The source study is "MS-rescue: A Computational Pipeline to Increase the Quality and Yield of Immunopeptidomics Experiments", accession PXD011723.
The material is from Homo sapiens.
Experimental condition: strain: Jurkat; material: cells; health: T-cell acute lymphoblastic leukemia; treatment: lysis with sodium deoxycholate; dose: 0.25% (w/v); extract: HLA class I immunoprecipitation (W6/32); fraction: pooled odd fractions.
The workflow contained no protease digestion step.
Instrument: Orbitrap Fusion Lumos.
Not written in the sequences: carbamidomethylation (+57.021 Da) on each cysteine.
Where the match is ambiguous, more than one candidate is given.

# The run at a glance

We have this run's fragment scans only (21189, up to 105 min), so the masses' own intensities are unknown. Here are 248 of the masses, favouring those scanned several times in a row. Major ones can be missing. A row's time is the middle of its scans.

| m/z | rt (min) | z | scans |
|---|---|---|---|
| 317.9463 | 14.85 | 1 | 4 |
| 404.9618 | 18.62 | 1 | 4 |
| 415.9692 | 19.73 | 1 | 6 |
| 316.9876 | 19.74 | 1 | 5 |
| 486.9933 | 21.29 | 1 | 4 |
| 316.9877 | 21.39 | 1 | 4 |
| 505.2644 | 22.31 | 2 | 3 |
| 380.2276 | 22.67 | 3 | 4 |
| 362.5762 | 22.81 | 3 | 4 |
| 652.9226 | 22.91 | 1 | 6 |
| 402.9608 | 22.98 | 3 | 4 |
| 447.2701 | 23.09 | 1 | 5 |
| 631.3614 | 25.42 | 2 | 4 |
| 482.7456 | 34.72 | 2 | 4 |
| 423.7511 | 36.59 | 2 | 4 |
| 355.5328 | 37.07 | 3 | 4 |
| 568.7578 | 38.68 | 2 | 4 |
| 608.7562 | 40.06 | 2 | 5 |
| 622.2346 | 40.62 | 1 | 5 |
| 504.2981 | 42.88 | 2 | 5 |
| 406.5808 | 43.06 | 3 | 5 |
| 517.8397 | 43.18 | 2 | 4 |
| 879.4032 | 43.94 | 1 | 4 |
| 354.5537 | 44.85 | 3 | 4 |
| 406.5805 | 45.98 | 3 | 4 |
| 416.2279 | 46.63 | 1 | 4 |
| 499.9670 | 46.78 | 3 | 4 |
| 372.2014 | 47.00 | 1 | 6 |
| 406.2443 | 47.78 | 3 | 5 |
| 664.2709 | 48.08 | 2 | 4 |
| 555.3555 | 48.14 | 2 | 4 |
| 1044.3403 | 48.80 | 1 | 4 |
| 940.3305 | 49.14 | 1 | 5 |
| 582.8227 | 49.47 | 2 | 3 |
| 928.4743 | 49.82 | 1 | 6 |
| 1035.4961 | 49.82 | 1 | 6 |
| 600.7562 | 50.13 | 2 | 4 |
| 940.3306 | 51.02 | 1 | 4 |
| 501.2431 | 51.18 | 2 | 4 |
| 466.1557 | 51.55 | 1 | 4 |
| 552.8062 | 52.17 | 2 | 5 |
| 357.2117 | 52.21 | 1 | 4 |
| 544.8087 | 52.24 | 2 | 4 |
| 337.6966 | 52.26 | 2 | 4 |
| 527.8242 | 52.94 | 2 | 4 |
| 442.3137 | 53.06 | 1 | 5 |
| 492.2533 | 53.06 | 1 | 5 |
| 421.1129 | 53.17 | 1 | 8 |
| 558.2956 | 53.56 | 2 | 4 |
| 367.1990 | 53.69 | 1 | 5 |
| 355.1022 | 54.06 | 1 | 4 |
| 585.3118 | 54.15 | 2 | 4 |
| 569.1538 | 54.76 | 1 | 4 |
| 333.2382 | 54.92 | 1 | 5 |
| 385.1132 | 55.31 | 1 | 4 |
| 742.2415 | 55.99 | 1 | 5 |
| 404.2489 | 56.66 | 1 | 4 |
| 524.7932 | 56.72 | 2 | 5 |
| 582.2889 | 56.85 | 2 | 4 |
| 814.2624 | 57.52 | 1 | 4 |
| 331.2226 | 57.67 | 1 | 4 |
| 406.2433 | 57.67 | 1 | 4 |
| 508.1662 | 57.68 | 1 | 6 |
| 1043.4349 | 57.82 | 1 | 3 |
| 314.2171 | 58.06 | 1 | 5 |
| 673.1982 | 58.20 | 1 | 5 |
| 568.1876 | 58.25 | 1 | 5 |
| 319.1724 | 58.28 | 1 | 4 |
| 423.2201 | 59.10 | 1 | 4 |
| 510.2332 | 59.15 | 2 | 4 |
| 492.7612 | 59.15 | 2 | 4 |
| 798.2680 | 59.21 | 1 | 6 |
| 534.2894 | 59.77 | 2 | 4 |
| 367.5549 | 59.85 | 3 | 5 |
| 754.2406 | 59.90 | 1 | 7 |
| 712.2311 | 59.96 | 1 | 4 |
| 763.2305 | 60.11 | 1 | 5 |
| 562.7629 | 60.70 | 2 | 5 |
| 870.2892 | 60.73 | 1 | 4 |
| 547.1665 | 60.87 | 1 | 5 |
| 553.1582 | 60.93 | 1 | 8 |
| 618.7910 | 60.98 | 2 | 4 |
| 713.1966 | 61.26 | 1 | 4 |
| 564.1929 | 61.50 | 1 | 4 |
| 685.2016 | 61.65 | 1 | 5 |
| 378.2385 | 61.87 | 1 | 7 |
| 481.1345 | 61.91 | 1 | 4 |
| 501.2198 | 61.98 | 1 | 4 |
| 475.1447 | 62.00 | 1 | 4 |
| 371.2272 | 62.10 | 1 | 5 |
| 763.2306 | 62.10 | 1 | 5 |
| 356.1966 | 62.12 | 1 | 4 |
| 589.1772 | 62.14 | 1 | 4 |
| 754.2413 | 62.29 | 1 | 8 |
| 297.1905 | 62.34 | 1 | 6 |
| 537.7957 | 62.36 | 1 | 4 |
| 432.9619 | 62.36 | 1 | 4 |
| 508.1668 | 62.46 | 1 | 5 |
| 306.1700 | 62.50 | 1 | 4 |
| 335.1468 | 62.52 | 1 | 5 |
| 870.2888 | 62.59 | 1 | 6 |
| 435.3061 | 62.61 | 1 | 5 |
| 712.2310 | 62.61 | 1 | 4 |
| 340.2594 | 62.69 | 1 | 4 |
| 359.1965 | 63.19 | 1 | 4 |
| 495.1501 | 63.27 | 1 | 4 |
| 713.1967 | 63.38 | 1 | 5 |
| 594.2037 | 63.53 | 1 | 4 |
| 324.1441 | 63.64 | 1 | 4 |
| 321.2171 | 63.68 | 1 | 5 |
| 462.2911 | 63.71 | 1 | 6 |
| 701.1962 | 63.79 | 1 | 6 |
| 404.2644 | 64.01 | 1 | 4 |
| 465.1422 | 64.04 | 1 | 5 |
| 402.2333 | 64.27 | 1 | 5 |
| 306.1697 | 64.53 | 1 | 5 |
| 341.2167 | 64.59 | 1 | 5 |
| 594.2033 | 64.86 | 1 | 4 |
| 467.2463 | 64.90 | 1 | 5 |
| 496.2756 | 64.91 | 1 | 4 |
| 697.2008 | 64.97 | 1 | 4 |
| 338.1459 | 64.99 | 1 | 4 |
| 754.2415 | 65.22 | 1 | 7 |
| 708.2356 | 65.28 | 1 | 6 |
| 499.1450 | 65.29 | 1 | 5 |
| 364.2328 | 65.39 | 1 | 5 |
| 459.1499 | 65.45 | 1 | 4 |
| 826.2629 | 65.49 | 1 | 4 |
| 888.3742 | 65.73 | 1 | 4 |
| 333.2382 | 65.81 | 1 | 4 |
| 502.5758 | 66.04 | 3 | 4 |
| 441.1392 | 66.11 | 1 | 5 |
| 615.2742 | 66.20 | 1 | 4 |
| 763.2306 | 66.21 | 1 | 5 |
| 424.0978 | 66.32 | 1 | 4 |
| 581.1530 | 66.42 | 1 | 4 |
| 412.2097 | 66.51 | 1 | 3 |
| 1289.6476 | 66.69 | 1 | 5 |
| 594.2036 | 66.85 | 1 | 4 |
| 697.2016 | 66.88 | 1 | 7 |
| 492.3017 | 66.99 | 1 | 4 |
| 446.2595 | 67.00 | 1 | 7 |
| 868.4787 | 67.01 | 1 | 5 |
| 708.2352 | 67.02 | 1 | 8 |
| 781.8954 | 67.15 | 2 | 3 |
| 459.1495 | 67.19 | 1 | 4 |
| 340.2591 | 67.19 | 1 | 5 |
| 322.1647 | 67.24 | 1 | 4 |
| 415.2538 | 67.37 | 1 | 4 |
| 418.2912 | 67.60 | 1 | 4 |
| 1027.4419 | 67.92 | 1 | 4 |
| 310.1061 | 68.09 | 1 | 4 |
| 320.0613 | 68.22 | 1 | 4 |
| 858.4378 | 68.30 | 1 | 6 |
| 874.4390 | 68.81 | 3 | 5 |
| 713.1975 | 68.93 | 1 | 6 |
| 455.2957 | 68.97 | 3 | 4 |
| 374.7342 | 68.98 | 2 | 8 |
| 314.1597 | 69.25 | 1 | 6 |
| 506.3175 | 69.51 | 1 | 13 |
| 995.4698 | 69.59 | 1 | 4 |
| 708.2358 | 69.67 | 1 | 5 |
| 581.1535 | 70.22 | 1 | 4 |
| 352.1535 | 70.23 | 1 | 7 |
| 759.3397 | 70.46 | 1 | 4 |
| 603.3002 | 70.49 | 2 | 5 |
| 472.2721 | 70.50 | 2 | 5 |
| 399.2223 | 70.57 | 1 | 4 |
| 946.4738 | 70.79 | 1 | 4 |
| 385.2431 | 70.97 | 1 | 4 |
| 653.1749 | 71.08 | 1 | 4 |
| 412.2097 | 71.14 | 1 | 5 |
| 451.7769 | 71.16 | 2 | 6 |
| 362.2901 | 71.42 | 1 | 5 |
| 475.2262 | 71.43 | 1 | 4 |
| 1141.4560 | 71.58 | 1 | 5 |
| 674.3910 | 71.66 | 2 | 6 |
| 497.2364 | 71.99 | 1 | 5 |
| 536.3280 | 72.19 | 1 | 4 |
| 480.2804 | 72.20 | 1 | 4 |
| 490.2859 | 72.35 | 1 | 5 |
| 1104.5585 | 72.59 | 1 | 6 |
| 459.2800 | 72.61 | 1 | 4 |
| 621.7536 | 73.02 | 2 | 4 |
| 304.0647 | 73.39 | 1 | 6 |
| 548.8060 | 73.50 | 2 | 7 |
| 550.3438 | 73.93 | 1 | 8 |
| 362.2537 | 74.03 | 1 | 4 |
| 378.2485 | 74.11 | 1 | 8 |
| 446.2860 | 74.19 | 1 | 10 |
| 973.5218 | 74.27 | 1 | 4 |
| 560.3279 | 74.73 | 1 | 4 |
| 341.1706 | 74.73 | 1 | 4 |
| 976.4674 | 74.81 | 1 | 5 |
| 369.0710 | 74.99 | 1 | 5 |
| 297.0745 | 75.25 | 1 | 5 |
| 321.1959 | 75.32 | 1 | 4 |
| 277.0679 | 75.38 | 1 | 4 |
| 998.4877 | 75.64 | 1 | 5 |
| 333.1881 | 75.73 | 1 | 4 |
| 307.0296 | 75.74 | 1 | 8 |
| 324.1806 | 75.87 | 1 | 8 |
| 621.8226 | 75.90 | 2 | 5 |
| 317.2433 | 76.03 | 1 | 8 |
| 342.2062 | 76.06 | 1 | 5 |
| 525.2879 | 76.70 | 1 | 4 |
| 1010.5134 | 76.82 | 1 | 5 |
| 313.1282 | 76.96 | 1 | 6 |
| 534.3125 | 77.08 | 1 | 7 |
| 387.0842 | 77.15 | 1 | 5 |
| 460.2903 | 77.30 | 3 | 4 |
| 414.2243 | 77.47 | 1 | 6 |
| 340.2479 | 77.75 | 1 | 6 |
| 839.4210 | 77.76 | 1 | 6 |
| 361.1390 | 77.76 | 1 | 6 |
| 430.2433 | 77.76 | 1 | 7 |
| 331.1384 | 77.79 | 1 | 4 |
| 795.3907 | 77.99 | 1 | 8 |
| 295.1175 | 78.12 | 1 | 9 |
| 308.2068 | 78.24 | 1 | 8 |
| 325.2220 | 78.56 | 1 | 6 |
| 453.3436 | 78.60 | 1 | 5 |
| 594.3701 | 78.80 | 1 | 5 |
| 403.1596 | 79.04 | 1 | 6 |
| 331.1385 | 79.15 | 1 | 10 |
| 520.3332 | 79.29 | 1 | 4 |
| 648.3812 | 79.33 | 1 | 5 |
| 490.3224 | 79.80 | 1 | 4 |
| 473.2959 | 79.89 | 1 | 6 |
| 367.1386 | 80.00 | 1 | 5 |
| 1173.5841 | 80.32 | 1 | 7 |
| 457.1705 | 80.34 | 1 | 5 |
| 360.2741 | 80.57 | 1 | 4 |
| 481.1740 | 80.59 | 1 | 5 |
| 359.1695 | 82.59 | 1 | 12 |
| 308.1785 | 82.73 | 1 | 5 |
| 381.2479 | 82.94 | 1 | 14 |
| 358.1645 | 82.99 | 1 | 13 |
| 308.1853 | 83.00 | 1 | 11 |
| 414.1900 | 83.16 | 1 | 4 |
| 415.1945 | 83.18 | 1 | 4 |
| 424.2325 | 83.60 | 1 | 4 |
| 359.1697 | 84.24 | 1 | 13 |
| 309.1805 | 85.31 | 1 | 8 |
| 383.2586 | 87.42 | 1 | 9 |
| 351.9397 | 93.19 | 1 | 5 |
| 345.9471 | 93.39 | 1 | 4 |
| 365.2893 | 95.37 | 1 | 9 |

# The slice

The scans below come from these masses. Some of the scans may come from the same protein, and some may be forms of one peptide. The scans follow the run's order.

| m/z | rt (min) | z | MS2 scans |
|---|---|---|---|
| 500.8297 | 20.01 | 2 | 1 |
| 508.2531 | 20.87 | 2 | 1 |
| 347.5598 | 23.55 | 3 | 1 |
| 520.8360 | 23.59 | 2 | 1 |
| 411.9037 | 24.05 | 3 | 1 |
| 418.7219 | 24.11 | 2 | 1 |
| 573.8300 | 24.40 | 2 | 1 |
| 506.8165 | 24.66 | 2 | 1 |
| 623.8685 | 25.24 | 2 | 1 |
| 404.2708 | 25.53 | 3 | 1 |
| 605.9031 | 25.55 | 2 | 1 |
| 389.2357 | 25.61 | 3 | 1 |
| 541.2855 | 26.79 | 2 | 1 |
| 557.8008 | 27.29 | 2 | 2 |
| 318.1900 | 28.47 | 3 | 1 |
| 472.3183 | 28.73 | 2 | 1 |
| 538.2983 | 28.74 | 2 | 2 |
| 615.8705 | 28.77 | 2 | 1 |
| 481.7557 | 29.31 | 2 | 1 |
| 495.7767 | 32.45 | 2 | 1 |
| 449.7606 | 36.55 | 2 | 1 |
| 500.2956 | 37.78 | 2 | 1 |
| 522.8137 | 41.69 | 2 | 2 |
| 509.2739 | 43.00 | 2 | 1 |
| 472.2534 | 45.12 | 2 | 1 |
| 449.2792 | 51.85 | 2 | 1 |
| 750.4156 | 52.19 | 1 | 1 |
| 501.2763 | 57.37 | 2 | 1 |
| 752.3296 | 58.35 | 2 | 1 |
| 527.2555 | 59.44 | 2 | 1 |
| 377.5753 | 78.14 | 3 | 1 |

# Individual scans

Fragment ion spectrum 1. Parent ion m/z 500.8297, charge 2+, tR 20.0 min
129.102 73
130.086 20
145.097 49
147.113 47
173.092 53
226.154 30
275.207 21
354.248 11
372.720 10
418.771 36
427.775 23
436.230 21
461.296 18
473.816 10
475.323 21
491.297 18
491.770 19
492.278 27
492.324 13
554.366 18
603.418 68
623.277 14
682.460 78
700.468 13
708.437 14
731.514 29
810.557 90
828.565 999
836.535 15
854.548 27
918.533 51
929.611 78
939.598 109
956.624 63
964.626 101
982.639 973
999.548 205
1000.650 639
Fragment annotation: 147.113: y1, 275.207: y2, 475.323: y4, 603.418: y5, 731.514: y6, 828.565: y7, 929.611: y8, 173.092: b2, 854.548: b8, 427.775: b8++, 129.102: y1-H2O, 130.086: y1-NH3, 810.557: y7-H2O, 708.437: b7-H2O, 836.535: b8-H2O, 418.771: b8-H2O++, 145.097: a2, 1000.650: precursor, 354.248: PKK internal, 554.366: PKKSI internal, 682.460: PKKSIK internal
Proposed peptides:
1. ATPKKSIKK, 0.99
From: Histone H1.3 (H1-3, P16402)

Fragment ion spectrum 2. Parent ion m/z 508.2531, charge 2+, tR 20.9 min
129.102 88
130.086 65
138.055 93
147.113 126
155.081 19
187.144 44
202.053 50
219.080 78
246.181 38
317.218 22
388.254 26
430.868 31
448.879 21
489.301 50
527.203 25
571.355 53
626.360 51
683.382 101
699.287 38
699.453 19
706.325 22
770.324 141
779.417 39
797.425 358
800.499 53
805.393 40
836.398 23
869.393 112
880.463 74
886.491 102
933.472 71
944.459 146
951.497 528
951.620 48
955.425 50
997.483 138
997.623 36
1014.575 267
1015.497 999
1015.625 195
Fragment annotation: 147.113: y1, 246.181: y2, 317.218: y3, 388.254: y4, 489.301: y5, 626.360: y6, 683.382: y7, 797.425: y8, 944.459: y9, 219.080: b2, 527.203: b5, 699.287: b7, 770.324: b8, 869.393: b9, 129.102: y1-H2O, 130.086: y1-NH3, 779.417: y8-H2O, 880.463: y9-CH4SO, 155.081: b2-CH4SO, 706.325: b8-CH4SO, 805.393: b9-CH4SO, 1015.497: precursor
Proposed peptides:
1. AM(ox)NGHTAAVK, 0.99
From: Ankyrin repeat domain-containing protein 17 (ANKRD17, O75179)

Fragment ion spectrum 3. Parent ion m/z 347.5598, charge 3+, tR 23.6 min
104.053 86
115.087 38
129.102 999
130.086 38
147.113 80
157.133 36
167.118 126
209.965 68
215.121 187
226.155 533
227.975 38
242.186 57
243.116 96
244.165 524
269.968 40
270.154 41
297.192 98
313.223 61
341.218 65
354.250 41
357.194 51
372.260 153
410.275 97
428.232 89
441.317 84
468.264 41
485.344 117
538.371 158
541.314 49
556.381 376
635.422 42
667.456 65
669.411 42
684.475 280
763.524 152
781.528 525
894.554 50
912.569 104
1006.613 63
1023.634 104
Fragment annotation: 147.113: y1, 244.165: y2, 372.260: y3, 485.344: y4, 556.381: y5, 684.475: y6, 781.528: y7, 912.569: y8, 357.194: b3, 669.411: b6, 894.554: b8, 129.102: y1-H2O, 130.086: y1-NH3, 226.155: y2-H2O, 354.250: y3-H2O, 243.116: b2-NH3, 468.264: b4-NH3, 270.154: b5-NH3++, 242.186: LK internal, 297.192: PKA internal, 313.223: KAL internal, 410.275: PKAL internal, 428.232: MPKA internal, 441.317: KALK internal, 538.371: PKALK internal, 635.422: PKALKP internal, 104.053: immonium M
Proposed peptides:
1. KMPKALKPK, 0.99
From: Ribosome production factor 2 homolog (RPF2, Q9H7B2)

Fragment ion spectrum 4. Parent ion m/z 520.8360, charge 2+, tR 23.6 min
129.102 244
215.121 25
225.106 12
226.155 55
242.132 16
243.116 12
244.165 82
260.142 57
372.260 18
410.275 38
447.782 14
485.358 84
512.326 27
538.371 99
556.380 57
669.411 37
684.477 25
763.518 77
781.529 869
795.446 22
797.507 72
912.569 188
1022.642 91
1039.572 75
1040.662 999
Same neutral mass as scan 3, in a different charge state and at about the same time. Recurring here: that scan's b6, y2, y3, y5, y6, y7 and y8.
Fragment annotation: 244.165: y2, 372.260: y3, 556.380: y5, 684.477: y6, 781.529: y7, 912.569: y8, 260.142: b2, 669.411: b6, 797.507: b7, 447.782: b8++, 129.102: y1-H2O, 226.155: y2-H2O, 242.132: b2-H2O, 243.116: b2-NH3, 512.326: precursor-NH3++, 1040.662: precursor, 410.275: PKAL internal, 538.371: PKALK internal
Proposed peptides:
1. KMPKALKPK, 0.99
From: Ribosome production factor 2 homolog (RPF2, Q9H7B2)

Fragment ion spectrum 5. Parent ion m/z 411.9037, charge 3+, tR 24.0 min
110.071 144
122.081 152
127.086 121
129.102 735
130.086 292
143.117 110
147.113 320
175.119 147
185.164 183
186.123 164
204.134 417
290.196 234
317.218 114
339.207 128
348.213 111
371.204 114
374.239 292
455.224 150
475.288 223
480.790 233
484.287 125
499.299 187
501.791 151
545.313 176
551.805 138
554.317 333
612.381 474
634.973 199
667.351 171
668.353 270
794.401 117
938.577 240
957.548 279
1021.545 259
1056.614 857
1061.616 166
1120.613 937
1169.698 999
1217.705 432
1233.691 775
Fragment annotation: 147.113: y1, 204.134: y2, 317.218: y3, 374.239: y4, 475.288: y5, 1021.545: y9, 1120.613: y10, 484.287: b4, 612.381: b5, 129.102: y1-H2O, 130.086: y1-NH3, 186.123: y2-H2O, 957.548: y9-CH4SO, 1056.614: y10-CH4SO, 551.805: y10-H2O++, 371.204: b6-H2O++, 185.164: a2, 1233.691: precursor, 499.299: VRDK internal
Proposed peptides:
1. IVRDKM(ox)TGIGK, 0.99
From: RNA-binding protein 34 (RBM34, P42696)

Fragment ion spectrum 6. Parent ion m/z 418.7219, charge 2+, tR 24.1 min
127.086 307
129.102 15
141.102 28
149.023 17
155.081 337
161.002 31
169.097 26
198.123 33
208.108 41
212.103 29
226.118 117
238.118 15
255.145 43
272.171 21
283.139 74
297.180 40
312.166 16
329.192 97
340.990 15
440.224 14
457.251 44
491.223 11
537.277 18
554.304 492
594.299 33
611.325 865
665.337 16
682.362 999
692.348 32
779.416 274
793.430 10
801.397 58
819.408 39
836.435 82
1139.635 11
Fragment annotation: 272.171: y2, 329.192: y3, 457.251: y4, 554.304: y5, 611.325: y6, 682.362: y7, 779.416: y8, 155.081: b2, 226.118: b3, 283.139: b4, 255.145: y2-NH3, 312.166: y3-NH3, 440.224: y4-NH3, 537.277: y5-NH3, 594.299: y6-NH3, 665.337: y7-NH3, 208.108: b3-H2O, 491.223: b6-NH3, 127.086: a2, 198.123: a3, 836.435: precursor, 141.102: PA-CO internal, 169.097: PA internal
Proposed peptides:
1. GPAGPQGPR, 0.99
From: Collagen alpha-1(I) chain (COL1A1, P02452)

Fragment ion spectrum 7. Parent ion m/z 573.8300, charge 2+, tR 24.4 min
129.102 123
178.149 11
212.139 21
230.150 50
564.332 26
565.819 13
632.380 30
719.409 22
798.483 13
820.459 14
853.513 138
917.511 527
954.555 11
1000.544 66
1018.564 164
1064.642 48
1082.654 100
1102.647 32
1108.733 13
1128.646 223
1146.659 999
Fragment annotation: 632.380: y5, 719.409: y6, 820.459: y7, 917.511: y8, 1018.564: y9, 230.150: b2, 853.513: b8, 1000.544: b9, 129.102: y1-H2O, 954.555: y9-CH4SO, 212.139: b2-H2O, 1146.659: precursor
Proposed peptides:
1. KTPTSPLKM(ox)K, 0.99
From: SWI/SNF-related matrix-associated actin-dependent regulator of chromatin subfamily A member 5 (SMARCA5, O60264)

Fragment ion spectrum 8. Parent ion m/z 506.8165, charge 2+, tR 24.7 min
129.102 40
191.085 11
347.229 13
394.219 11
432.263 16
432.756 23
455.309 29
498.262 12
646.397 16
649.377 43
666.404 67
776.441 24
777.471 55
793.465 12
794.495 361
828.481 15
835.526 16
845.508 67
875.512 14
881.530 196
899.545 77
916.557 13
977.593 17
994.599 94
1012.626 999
Fragment annotation: 347.229: y3, 455.309: b4, 666.404: b6, 794.495: b7, 881.530: b8, 649.377: b6-NH3, 777.471: b7-NH3, 432.263: b8-H2O++, 432.756: b8-NH3++, 1012.626: precursor
Proposed peptides:
1. RVKAPNKSL, 0.99
From: U4/U6.U5 tri-snRNP-associated protein 1 (SART1, O43290)

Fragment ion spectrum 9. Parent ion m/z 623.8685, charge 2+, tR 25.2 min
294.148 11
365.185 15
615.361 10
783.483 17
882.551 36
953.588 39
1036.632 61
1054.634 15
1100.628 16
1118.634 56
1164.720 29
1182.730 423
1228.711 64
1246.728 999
Fragment annotation: 294.148: y2, 365.185: y3, 783.483: b7, 882.551: b8, 953.588: b9, 1100.628: b10, 1036.632: b10-CH4SO, 615.361: precursor-NH3++, 1246.728: precursor
Proposed peptides:
1. AVRTLNKVAM(ox)K, 0.85
2. VKAKAREVAM(ox)K, 0.05
More than one peptide fits the precursor and some of the fragments.
From: Coatomer subunit gamma-2 (COPG2, Q9UBF2) (or a close relative)

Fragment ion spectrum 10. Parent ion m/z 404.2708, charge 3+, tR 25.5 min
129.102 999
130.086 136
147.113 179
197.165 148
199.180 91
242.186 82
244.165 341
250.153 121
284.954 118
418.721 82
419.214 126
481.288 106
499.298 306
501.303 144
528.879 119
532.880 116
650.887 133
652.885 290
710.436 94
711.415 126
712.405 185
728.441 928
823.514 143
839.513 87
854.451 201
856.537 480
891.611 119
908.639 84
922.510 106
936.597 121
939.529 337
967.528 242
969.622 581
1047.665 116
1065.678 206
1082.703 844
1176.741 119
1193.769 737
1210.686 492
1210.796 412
Fragment annotation: 147.113: y1, 728.441: y6, 856.537: y7, 969.622: y8, 1082.703: y9, 242.186: b2, 129.102: y1-H2O, 130.086: y1-NH3, 710.436: y6-H2O, 711.415: y6-NH3, 839.513: y7-NH3, 1065.678: y9-NH3, 1047.665: b9-NH3, 1210.796: precursor
Proposed peptides:
1. KLLKPRSIQK, 0.99
From: Zinc finger protein 862 (ZNF862, O60290)
Likely co-fragmented peptide: RVKDPNSGLPK, charge 3, m/z 404.23; its peaks: 244.165: y2, 499.298: b4, 501.303: y5, 854.451: b8, 967.528: b9

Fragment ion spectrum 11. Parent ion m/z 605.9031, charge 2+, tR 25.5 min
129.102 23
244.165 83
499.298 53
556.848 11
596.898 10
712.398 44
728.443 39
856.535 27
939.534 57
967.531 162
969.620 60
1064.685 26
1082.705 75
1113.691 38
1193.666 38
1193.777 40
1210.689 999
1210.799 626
The same neutral mass as scan 10, at another charge and at about the same time. Shared peaks include scan 10's y6, y7, y8 and y9.
Fragment annotation: 728.443: y6, 856.535: y7, 969.620: y8, 1082.705: y9, 1064.685: b9, 129.102: y1-H2O, 596.898: precursor-H2O++, 1210.799: precursor
Proposed peptides:
1. KLLKPRSIQK, 0.85
From: Zinc finger protein 862 (ZNF862, O60290)

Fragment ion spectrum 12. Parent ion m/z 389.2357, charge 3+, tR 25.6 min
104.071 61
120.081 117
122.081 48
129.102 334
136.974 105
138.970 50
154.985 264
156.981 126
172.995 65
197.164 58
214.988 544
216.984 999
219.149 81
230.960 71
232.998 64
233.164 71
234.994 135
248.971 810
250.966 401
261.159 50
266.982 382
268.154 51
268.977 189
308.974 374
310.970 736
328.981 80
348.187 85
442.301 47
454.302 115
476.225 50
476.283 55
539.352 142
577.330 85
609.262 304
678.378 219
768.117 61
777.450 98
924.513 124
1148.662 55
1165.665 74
Fragment annotation: 348.187: y3, 476.283: y4, 577.330: y5, 678.378: y6, 777.450: y7, 924.513: y8, 129.102: y1-H2O, 120.081: immonium F
Proposed peptides:
1. KIFVTTKNSK, 0.90
From: Vinculin (VCL, P18206)

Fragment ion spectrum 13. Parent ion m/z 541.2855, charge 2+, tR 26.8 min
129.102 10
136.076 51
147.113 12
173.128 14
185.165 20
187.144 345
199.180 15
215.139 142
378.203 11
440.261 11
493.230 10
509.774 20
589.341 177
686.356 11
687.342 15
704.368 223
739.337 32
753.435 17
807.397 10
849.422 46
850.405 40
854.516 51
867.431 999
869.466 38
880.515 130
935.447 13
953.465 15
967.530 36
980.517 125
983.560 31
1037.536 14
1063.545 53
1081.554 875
Fragment annotation: 147.113: y1, 589.341: y5, 704.368: y6, 867.431: y7, 980.517: y8, 215.139: b2, 378.203: b3, 493.230: b4, 807.397: b7, 129.102: y1-H2O, 686.356: y6-H2O, 687.342: y6-NH3, 849.422: y7-H2O, 850.405: y7-NH3, 187.144: a2, 136.076: immonium Y
Proposed peptides:
1. TLYDGTRQK, 0.99
From: Coiled-coil domain-containing protein 82 (CCDC82, Q8N4S0)

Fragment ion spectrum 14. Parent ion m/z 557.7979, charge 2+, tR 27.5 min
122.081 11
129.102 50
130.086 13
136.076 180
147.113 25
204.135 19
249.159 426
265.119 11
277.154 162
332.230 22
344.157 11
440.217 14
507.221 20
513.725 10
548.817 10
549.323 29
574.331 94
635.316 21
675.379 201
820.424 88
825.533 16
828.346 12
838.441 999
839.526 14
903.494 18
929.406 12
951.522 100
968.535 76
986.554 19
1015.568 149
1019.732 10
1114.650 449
Fragment annotation: 147.113: y1, 204.135: y2, 332.230: y3, 574.331: y6, 675.379: y7, 838.441: y8, 951.522: y9, 277.154: b2, 440.217: b3, 129.102: y1-H2O, 130.086: y1-NH3, 820.424: y8-H2O, 249.159: a2, 265.119: YT internal, 344.157: TGNA internal, 136.076: immonium Y
Proposed peptides:
1. YIYTGNAKGK, 0.99
From: Retinoblastoma-binding protein 5 (RBBP5, Q15291)

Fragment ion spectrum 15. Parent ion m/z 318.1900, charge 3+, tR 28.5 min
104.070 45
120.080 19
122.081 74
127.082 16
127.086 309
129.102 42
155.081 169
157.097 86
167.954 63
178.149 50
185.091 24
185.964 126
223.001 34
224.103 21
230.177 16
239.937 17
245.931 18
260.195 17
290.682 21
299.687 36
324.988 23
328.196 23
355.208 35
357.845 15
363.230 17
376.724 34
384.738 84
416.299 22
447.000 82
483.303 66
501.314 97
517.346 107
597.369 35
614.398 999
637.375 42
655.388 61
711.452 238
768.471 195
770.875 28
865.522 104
Fragment annotation: 260.195: y2, 416.299: y3, 517.346: y4, 614.398: y5, 711.452: y6, 768.471: y7, 384.738: y7++, 865.522: y8, 185.091: b2, 597.369: y5-NH3, 224.103: b3-H2O, 157.097: a2, 127.086: PG-CO internal, 155.081: PG internal, 355.208: PTR internal, 483.303: PTRK internal
Proposed peptides:
1. SPGPPTRKL, 0.99
From: HEAT repeat-containing protein 5A (HEATR5A, Q86XA9) (or a close relative)

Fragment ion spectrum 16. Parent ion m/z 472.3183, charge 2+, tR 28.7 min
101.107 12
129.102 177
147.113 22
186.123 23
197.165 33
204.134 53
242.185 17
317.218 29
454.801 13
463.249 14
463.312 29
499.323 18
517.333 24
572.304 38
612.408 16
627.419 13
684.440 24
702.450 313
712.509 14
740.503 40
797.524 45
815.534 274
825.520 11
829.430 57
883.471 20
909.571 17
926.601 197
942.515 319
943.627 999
Fragment annotation: 147.113: y1, 204.134: y2, 317.218: y3, 517.333: y5, 702.450: y7, 815.534: y8, 242.185: b2, 627.419: b6, 740.503: b7, 797.524: b8, 129.102: y1-H2O, 186.123: y2-H2O, 499.323: y5-H2O, 684.440: y7-H2O, 101.107: a1, 712.509: a7, 463.312: precursor-H2O++, 943.627: precursor
Proposed peptides:
1. KIGKSILGK, 0.99
From: Eukaryotic elongation factor 2 kinase (EEF2K, O00418)

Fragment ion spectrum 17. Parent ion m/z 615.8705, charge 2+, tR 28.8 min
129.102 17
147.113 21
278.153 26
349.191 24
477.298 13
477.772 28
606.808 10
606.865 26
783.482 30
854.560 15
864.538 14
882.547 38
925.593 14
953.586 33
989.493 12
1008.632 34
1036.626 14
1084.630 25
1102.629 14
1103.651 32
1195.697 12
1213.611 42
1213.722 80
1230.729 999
Compared with scan 9, the neutral mass is about 16.00 Da lighter. Shared peaks include scan 9's b7, b8 and b9. Shifted by that mass: that scan's b10 to 1084.630, y2 to 278.153, y3 to 349.191.
Fragment annotation: 147.113: y1, 278.153: y2, 349.191: y3, 783.482: b7, 882.547: b8, 953.586: b9, 477.298: b9++, 1084.630: b10, 129.102: y1-H2O, 864.538: b8-H2O, 854.560: a8, 925.593: a9, 606.865: precursor-H2O++, 1230.729: precursor
Proposed peptides:
1. AVRTLNKVAMK, 0.90
From: Coatomer subunit gamma-2 (COPG2, Q9UBF2) (or a close relative)

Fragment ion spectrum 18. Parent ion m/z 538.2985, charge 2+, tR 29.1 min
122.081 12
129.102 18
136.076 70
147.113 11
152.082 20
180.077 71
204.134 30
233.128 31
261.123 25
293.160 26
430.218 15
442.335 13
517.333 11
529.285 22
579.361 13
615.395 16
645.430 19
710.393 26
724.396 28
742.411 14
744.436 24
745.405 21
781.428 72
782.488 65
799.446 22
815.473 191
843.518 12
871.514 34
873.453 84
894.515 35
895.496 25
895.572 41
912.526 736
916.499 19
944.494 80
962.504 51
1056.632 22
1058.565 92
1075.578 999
Fragment annotation: 615.395: y5, 744.436: y6, 815.473: y7, 912.526: y8, 261.123: b2, 745.405: b6, 873.453: b7, 944.494: b8, 894.515: y8-H2O, 895.496: y8-NH3, 233.128: a2, 916.499: a8, 710.393: PAERKQ internal, 136.076: immonium Y
Proposed peptides:
1. YPAERKQAL, 0.99
From: Exportin-T (XPOT, O43592)

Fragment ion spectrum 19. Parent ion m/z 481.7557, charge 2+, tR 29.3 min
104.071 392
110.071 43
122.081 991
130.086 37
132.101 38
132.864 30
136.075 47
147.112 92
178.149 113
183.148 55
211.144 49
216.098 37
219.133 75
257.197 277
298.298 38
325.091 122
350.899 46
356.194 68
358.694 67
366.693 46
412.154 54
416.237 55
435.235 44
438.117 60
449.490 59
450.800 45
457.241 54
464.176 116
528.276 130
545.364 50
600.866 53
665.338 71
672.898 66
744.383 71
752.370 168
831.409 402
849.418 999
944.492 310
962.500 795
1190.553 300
Fragment annotation: 132.101: y1, 219.133: y2, 356.194: y3, 457.241: y4, 528.276: y5, 665.338: y6, 752.370: y7, 849.418: y8, 211.144: b2, 435.235: b4, 744.383: b7, 831.409: b8, 183.148: a2, 962.500: precursor, 110.071: immonium H
Proposed peptides:
1. LPSHATHSL, 0.99
From: Breast cancer type 2 susceptibility protein (BRCA2, P51587)

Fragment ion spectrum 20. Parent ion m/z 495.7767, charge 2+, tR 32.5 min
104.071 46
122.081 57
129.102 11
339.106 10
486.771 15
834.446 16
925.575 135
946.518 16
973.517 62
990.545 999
Fragment annotation: 834.446: y8, 486.771: precursor-H2O++, 990.545: precursor
Proposed peptides:
1. RTFPGVASR, 0.60
From: Cell division cycle-associated protein 7 (CDCA7, Q9BWT1), if the peptide is right

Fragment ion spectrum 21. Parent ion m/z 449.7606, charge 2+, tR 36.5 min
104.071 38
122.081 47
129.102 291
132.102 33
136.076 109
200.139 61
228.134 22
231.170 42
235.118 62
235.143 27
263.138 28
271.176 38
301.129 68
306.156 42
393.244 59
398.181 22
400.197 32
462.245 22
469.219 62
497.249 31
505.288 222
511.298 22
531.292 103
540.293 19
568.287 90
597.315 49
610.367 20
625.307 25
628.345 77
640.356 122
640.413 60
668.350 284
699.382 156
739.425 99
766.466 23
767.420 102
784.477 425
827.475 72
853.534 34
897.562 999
Fragment annotation: 132.102: y1, 231.170: y2, 531.292: y4, 628.345: y5, 699.382: y6, 827.475: y7, 200.139: b2, 271.176: b3, 505.288: b5, 668.350: b6, 767.420: b7, 640.356: a6, 739.425: a7, 306.156: APH internal, 398.181: PHY internal, 400.197: HYV internal, 469.219: APHY internal, 497.249: PHYV internal, 136.076: immonium Y
Proposed peptides:
1. AKAPHYVL, 0.99
From: Nuclear factor of activated T-cells 5 (NFAT5, O94916)

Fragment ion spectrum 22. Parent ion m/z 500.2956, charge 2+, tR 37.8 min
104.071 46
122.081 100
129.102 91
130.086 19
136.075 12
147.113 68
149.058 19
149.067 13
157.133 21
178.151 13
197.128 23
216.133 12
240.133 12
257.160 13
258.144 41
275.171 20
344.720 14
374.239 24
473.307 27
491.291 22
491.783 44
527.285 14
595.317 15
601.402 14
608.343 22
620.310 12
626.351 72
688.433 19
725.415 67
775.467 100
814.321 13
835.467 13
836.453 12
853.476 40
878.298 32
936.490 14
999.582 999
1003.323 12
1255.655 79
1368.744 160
Fragment annotation: 147.113: y1, 275.171: y2, 374.239: y3, 473.307: y4, 601.402: y5, 688.433: y6, 344.720: y6++, 775.467: y7, 527.285: b5, 626.351: b6, 725.415: b7, 853.476: b8, 129.102: y1-H2O, 130.086: y1-NH3, 257.160: y2-H2O, 258.144: y2-NH3, 608.343: b6-H2O, 835.467: b8-H2O, 836.453: b8-NH3, 197.128: a2, 491.291: precursor-H2O++, 491.783: precursor-NH3++, 999.582: precursor
Proposed peptides:
1. (pyro)-QLSSKVVQK, 0.99
From: Fas-activated serine/threonine kinase (FASTK, Q14296)

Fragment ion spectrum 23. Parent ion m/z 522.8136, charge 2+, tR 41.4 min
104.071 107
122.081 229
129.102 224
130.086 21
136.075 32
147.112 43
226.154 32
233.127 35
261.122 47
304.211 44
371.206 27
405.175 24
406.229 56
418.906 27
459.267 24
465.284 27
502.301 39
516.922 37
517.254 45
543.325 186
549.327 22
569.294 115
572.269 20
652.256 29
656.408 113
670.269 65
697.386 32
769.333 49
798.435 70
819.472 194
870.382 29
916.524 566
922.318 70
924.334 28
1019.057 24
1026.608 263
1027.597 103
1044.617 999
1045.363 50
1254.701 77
Fragment annotation: 543.325: y5, 656.408: y6, 819.472: y7, 916.524: y8, 226.154: b2, 502.301: b4, 371.206: b3-H2O, 1044.617: precursor, 136.075: immonium Y
Proposed peptides:
1. KPYLPSRAL, 0.99
From: Breast cancer type 2 susceptibility protein (BRCA2, P51587)

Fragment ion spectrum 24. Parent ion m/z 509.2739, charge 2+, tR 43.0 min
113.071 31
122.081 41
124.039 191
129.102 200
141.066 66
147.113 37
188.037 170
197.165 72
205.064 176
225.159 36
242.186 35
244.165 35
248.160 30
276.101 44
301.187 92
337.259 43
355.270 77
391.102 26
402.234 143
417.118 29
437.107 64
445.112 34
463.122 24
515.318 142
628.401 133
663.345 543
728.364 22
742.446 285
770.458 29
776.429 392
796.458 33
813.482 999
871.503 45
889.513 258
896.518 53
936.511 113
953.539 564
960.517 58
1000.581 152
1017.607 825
Fragment annotation: 147.113: y1, 244.165: y2, 301.187: y3, 402.234: y4, 515.318: y5, 628.401: y6, 742.446: y7, 813.482: y8, 960.517: y9, 205.064: b2, 276.101: b3, 129.102: y1-H2O, 796.458: y8-NH3, 896.518: y9-CH4SO, 141.066: b2-CH4SO
Proposed peptides:
1. GM(ox)ANLLTGPK, 0.99
From: Synaptic vesicle membrane protein VAT-1 homolog (VAT1, Q99536)
Likely co-fragmented peptide: KLLPNGFTK, charge 2, m/z 509.31; its peaks: 242.186: b2, 248.160: y2, 355.270: b3, 663.345: y6, 770.458: b7, 776.429: y7, 871.503: b8, 889.513: y8

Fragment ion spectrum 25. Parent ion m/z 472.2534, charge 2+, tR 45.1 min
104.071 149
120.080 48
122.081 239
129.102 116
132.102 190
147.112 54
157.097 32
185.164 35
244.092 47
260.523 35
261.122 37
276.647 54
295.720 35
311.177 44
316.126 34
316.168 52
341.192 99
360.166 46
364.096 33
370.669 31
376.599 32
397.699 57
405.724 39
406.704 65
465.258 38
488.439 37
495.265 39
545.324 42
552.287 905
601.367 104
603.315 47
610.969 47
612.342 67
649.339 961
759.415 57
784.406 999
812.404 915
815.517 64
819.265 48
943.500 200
Fragment annotation: 132.102: y1, 603.315: y6, 759.415: y7, 341.192: b3, 495.265: b5, 552.287: b6, 276.647: b6++, 649.339: b7, 812.404: b8, 406.704: b8++, 316.168: b7-H2O++, 397.699: b8-H2O++, 157.097: a2, 784.406: a8, 943.500: precursor, 261.122: PY internal, 465.258: PRPGG internal
Proposed peptides:
1. SPRPGGPYL, 0.99
From: Mastermind-like protein 1 (MAML1, Q92585)

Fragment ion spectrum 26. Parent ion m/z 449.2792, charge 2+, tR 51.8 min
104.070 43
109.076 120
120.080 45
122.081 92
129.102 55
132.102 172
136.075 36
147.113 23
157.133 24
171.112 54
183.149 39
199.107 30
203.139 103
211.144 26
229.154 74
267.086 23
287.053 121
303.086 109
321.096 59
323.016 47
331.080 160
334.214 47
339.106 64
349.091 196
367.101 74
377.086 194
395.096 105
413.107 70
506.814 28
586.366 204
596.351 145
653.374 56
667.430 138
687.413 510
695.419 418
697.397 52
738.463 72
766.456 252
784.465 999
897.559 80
Fragment annotation: 132.102: y1, 203.139: y2, 687.413: y7, 784.465: y8, 211.144: b2, 596.351: b6, 695.419: b7, 766.456: b8, 183.149: a2, 738.463: a8, 171.112: AV internal
Proposed peptides:
1. LPRASAVAL, 0.70
2. IPSRIQAI, 0.20
More than one peptide fits the precursor and some of the fragments.
From: Eukaryotic elongation factor 2 kinase (EEF2K, O00418), if the peptide is right

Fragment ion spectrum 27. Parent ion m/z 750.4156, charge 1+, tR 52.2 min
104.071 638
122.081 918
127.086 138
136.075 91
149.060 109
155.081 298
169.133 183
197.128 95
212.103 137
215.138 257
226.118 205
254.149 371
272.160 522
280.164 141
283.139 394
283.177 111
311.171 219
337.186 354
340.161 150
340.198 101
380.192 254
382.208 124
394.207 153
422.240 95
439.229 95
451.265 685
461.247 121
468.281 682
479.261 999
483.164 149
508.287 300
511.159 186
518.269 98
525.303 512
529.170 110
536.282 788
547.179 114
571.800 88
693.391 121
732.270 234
Fragment annotation: 215.138: y2, 272.160: y3, 468.281: y5, 525.303: y6, 693.391: y8, 155.081: b2, 226.118: b3, 283.139: b4, 380.192: b5, 479.261: b6, 536.282: b7, 197.128: y2-H2O, 254.149: y3-H2O, 461.247: b6-H2O, 518.269: b7-H2O, 127.086: a2, 451.265: a6, 508.287: a7, 311.171: GPVG internal, 422.240: PAGPV internal
Proposed peptides:
1. GPAGPVGPV, 0.99
From: Collagen alpha-1(I) chain (COL1A1, P02452)

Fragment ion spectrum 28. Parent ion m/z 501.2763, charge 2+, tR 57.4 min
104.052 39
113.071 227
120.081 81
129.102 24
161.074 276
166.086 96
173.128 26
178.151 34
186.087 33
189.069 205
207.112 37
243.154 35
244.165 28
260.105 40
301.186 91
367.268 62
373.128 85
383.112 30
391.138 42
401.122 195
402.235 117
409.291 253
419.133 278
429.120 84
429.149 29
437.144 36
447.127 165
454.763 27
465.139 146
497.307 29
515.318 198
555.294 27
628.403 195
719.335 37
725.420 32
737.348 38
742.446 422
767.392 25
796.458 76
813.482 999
Compared with scan 24, the neutral mass is about 16.00 Da lighter. Recurring here: scan 24's y2, y3, y4, y5, y6, y7 and y8. Shifted by that mass: scan 24's b2 to 189.069, b3 to 260.105.
Fragment annotation: 244.165: y2, 301.186: y3, 402.235: y4, 515.318: y5, 628.403: y6, 742.446: y7, 813.482: y8, 189.069: b2, 260.105: b3, 129.102: y1-H2O, 497.307: y5-H2O, 725.420: y7-NH3, 796.458: y8-NH3, 161.074: a2, 186.087: AN internal, 104.052: immonium M
Proposed peptides:
1. GMANLLTGPK, 0.99
From: Synaptic vesicle membrane protein VAT-1 homolog (VAT1, Q99536)

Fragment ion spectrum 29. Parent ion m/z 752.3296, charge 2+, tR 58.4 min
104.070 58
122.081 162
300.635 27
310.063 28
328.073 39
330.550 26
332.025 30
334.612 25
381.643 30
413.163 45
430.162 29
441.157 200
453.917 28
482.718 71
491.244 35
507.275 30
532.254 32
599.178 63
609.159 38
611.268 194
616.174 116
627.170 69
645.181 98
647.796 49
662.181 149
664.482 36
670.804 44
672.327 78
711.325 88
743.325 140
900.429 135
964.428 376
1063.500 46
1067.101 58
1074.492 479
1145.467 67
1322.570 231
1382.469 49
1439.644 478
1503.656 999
Fragment annotation: no ion series assigned
Proposed peptides: no peptide assigned

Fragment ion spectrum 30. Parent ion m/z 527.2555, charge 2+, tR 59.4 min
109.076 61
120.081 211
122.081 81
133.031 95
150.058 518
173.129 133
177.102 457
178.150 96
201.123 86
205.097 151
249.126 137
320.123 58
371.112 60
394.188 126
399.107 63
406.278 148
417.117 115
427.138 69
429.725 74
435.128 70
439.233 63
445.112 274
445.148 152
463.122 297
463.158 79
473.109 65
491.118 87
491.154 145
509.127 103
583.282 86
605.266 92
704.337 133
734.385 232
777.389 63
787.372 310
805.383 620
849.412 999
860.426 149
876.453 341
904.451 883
Fragment annotation: 150.058: y1, 249.126: y2, 734.385: y6, 849.412: y7, 205.097: b2, 320.123: b3, 605.266: b5, 704.337: b6, 805.383: b7, 904.451: b8, 787.372: b7-H2O, 394.188: b7-H2O++, 177.102: a2, 777.389: a7, 876.453: a8, 173.129: VT-CO internal, 201.123: VT internal, 120.081: immonium F
Proposed peptides:
1. GFDERVTVM, 0.99
From: DNA-dependent protein kinase catalytic subunit (PRKDC, P78527)

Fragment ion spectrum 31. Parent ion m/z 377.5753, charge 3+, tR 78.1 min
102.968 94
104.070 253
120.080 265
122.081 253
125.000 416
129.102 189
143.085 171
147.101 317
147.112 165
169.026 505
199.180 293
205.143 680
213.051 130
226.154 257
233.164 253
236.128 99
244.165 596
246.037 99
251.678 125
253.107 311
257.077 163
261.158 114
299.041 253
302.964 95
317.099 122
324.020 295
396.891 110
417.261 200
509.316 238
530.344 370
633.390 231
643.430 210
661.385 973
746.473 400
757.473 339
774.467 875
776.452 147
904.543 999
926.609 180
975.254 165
Fragment annotation: 147.112: y1, 244.165: y2, 757.473: y6, 904.543: y7, 509.316: y8++, 643.430: b5, 129.102: y1-H2O, 226.154: y2-H2O, 199.180: a2, 417.261: FIR internal, 530.344: LFIR internal, 120.080: immonium F
Proposed peptides:
1. ILFIRIMPK, 0.90
2. LFIRIMPKL, 0.05
More than one peptide fits the precursor and some of the fragments.
From: Vesicle transport protein USE1 (USE1, Q9NZ43)

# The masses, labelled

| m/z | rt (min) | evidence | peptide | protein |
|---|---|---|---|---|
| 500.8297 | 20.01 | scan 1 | ATPKKSIKK | H1-3 |
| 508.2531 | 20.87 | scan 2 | AM(ox)NGHTAAVK | ANKRD17 |
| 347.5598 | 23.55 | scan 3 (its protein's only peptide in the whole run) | KMPKALKPK | RPF2 (rests on one peptide) |
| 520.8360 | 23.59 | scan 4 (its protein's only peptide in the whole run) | KMPKALKPK | RPF2 (rests on one peptide) |
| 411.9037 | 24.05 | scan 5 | IVRDKM(ox)TGIGK | RBM34 |
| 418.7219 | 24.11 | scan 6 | GPAGPQGPR | COL1A1 |
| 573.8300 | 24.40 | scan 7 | KTPTSPLKM(ox)K | SMARCA5 |
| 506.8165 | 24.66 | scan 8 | RVKAPNKSL | SART1 |
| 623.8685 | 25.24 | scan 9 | AVRTLNKVAM(ox)K | COPG2 (or a close relative) |
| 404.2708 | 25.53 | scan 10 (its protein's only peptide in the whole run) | KLLKPRSIQK | ZNF862 (rests on one peptide) |
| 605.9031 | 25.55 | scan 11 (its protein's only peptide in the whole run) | KLLKPRSIQK | ZNF862 (rests on one peptide) |
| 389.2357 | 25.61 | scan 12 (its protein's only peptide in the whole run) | KIFVTTKNSK | VCL (rests on one peptide) |
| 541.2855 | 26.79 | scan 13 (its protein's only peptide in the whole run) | TLYDGTRQK | CCDC82 (rests on one peptide) |
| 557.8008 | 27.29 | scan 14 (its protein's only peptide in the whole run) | YIYTGNAKGK | RBBP5 (rests on one peptide) |
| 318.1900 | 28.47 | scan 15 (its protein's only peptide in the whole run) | SPGPPTRKL | HEATR5A (or a close relative) (rests on one peptide) |
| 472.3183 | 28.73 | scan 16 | KIGKSILGK | EEF2K |
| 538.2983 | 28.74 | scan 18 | YPAERKQAL | XPOT |
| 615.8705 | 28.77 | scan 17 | AVRTLNKVAMK | COPG2 (or a close relative) |
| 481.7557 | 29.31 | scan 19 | LPSHATHSL | BRCA2 |
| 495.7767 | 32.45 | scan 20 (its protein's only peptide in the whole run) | RTFPGVASR (uncertain) | CDCA7, if the peptide is right (rests on one peptide) |
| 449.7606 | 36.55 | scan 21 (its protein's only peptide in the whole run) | AKAPHYVL | NFAT5 (rests on one peptide) |
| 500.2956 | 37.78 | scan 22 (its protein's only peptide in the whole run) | (pyro)-QLSSKVVQK | FASTK (rests on one peptide) |
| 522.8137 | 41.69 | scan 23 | KPYLPSRAL | BRCA2 |
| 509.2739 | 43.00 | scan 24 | GM(ox)ANLLTGPK | VAT1 |
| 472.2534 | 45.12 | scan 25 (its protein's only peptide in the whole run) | SPRPGGPYL | MAML1 (rests on one peptide) |
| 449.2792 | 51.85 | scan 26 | LPRASAVAL (uncertain) | EEF2K, if the peptide is right |
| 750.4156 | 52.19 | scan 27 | GPAGPVGPV | COL1A1 |
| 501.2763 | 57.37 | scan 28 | GMANLLTGPK | VAT1 |
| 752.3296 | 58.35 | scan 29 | not assigned | - |
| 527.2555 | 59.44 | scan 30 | GFDERVTVM | PRKDC |
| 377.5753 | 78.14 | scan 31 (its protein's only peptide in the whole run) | ILFIRIMPK | USE1 (rests on one peptide) |

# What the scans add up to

- Scans 6 and 27: 2 peptides of Collagen alpha-1(I) chain (COL1A1, P02452). These scans cover residues 1073-1081 and 1085-1093 of its 1464 residues.
- Scans 19 and 23: 2 peptides of Breast cancer type 2 susceptibility protein (BRCA2, P51587). These scans cover residues 2245-2253 and 2882-2890 of its 3418 residues.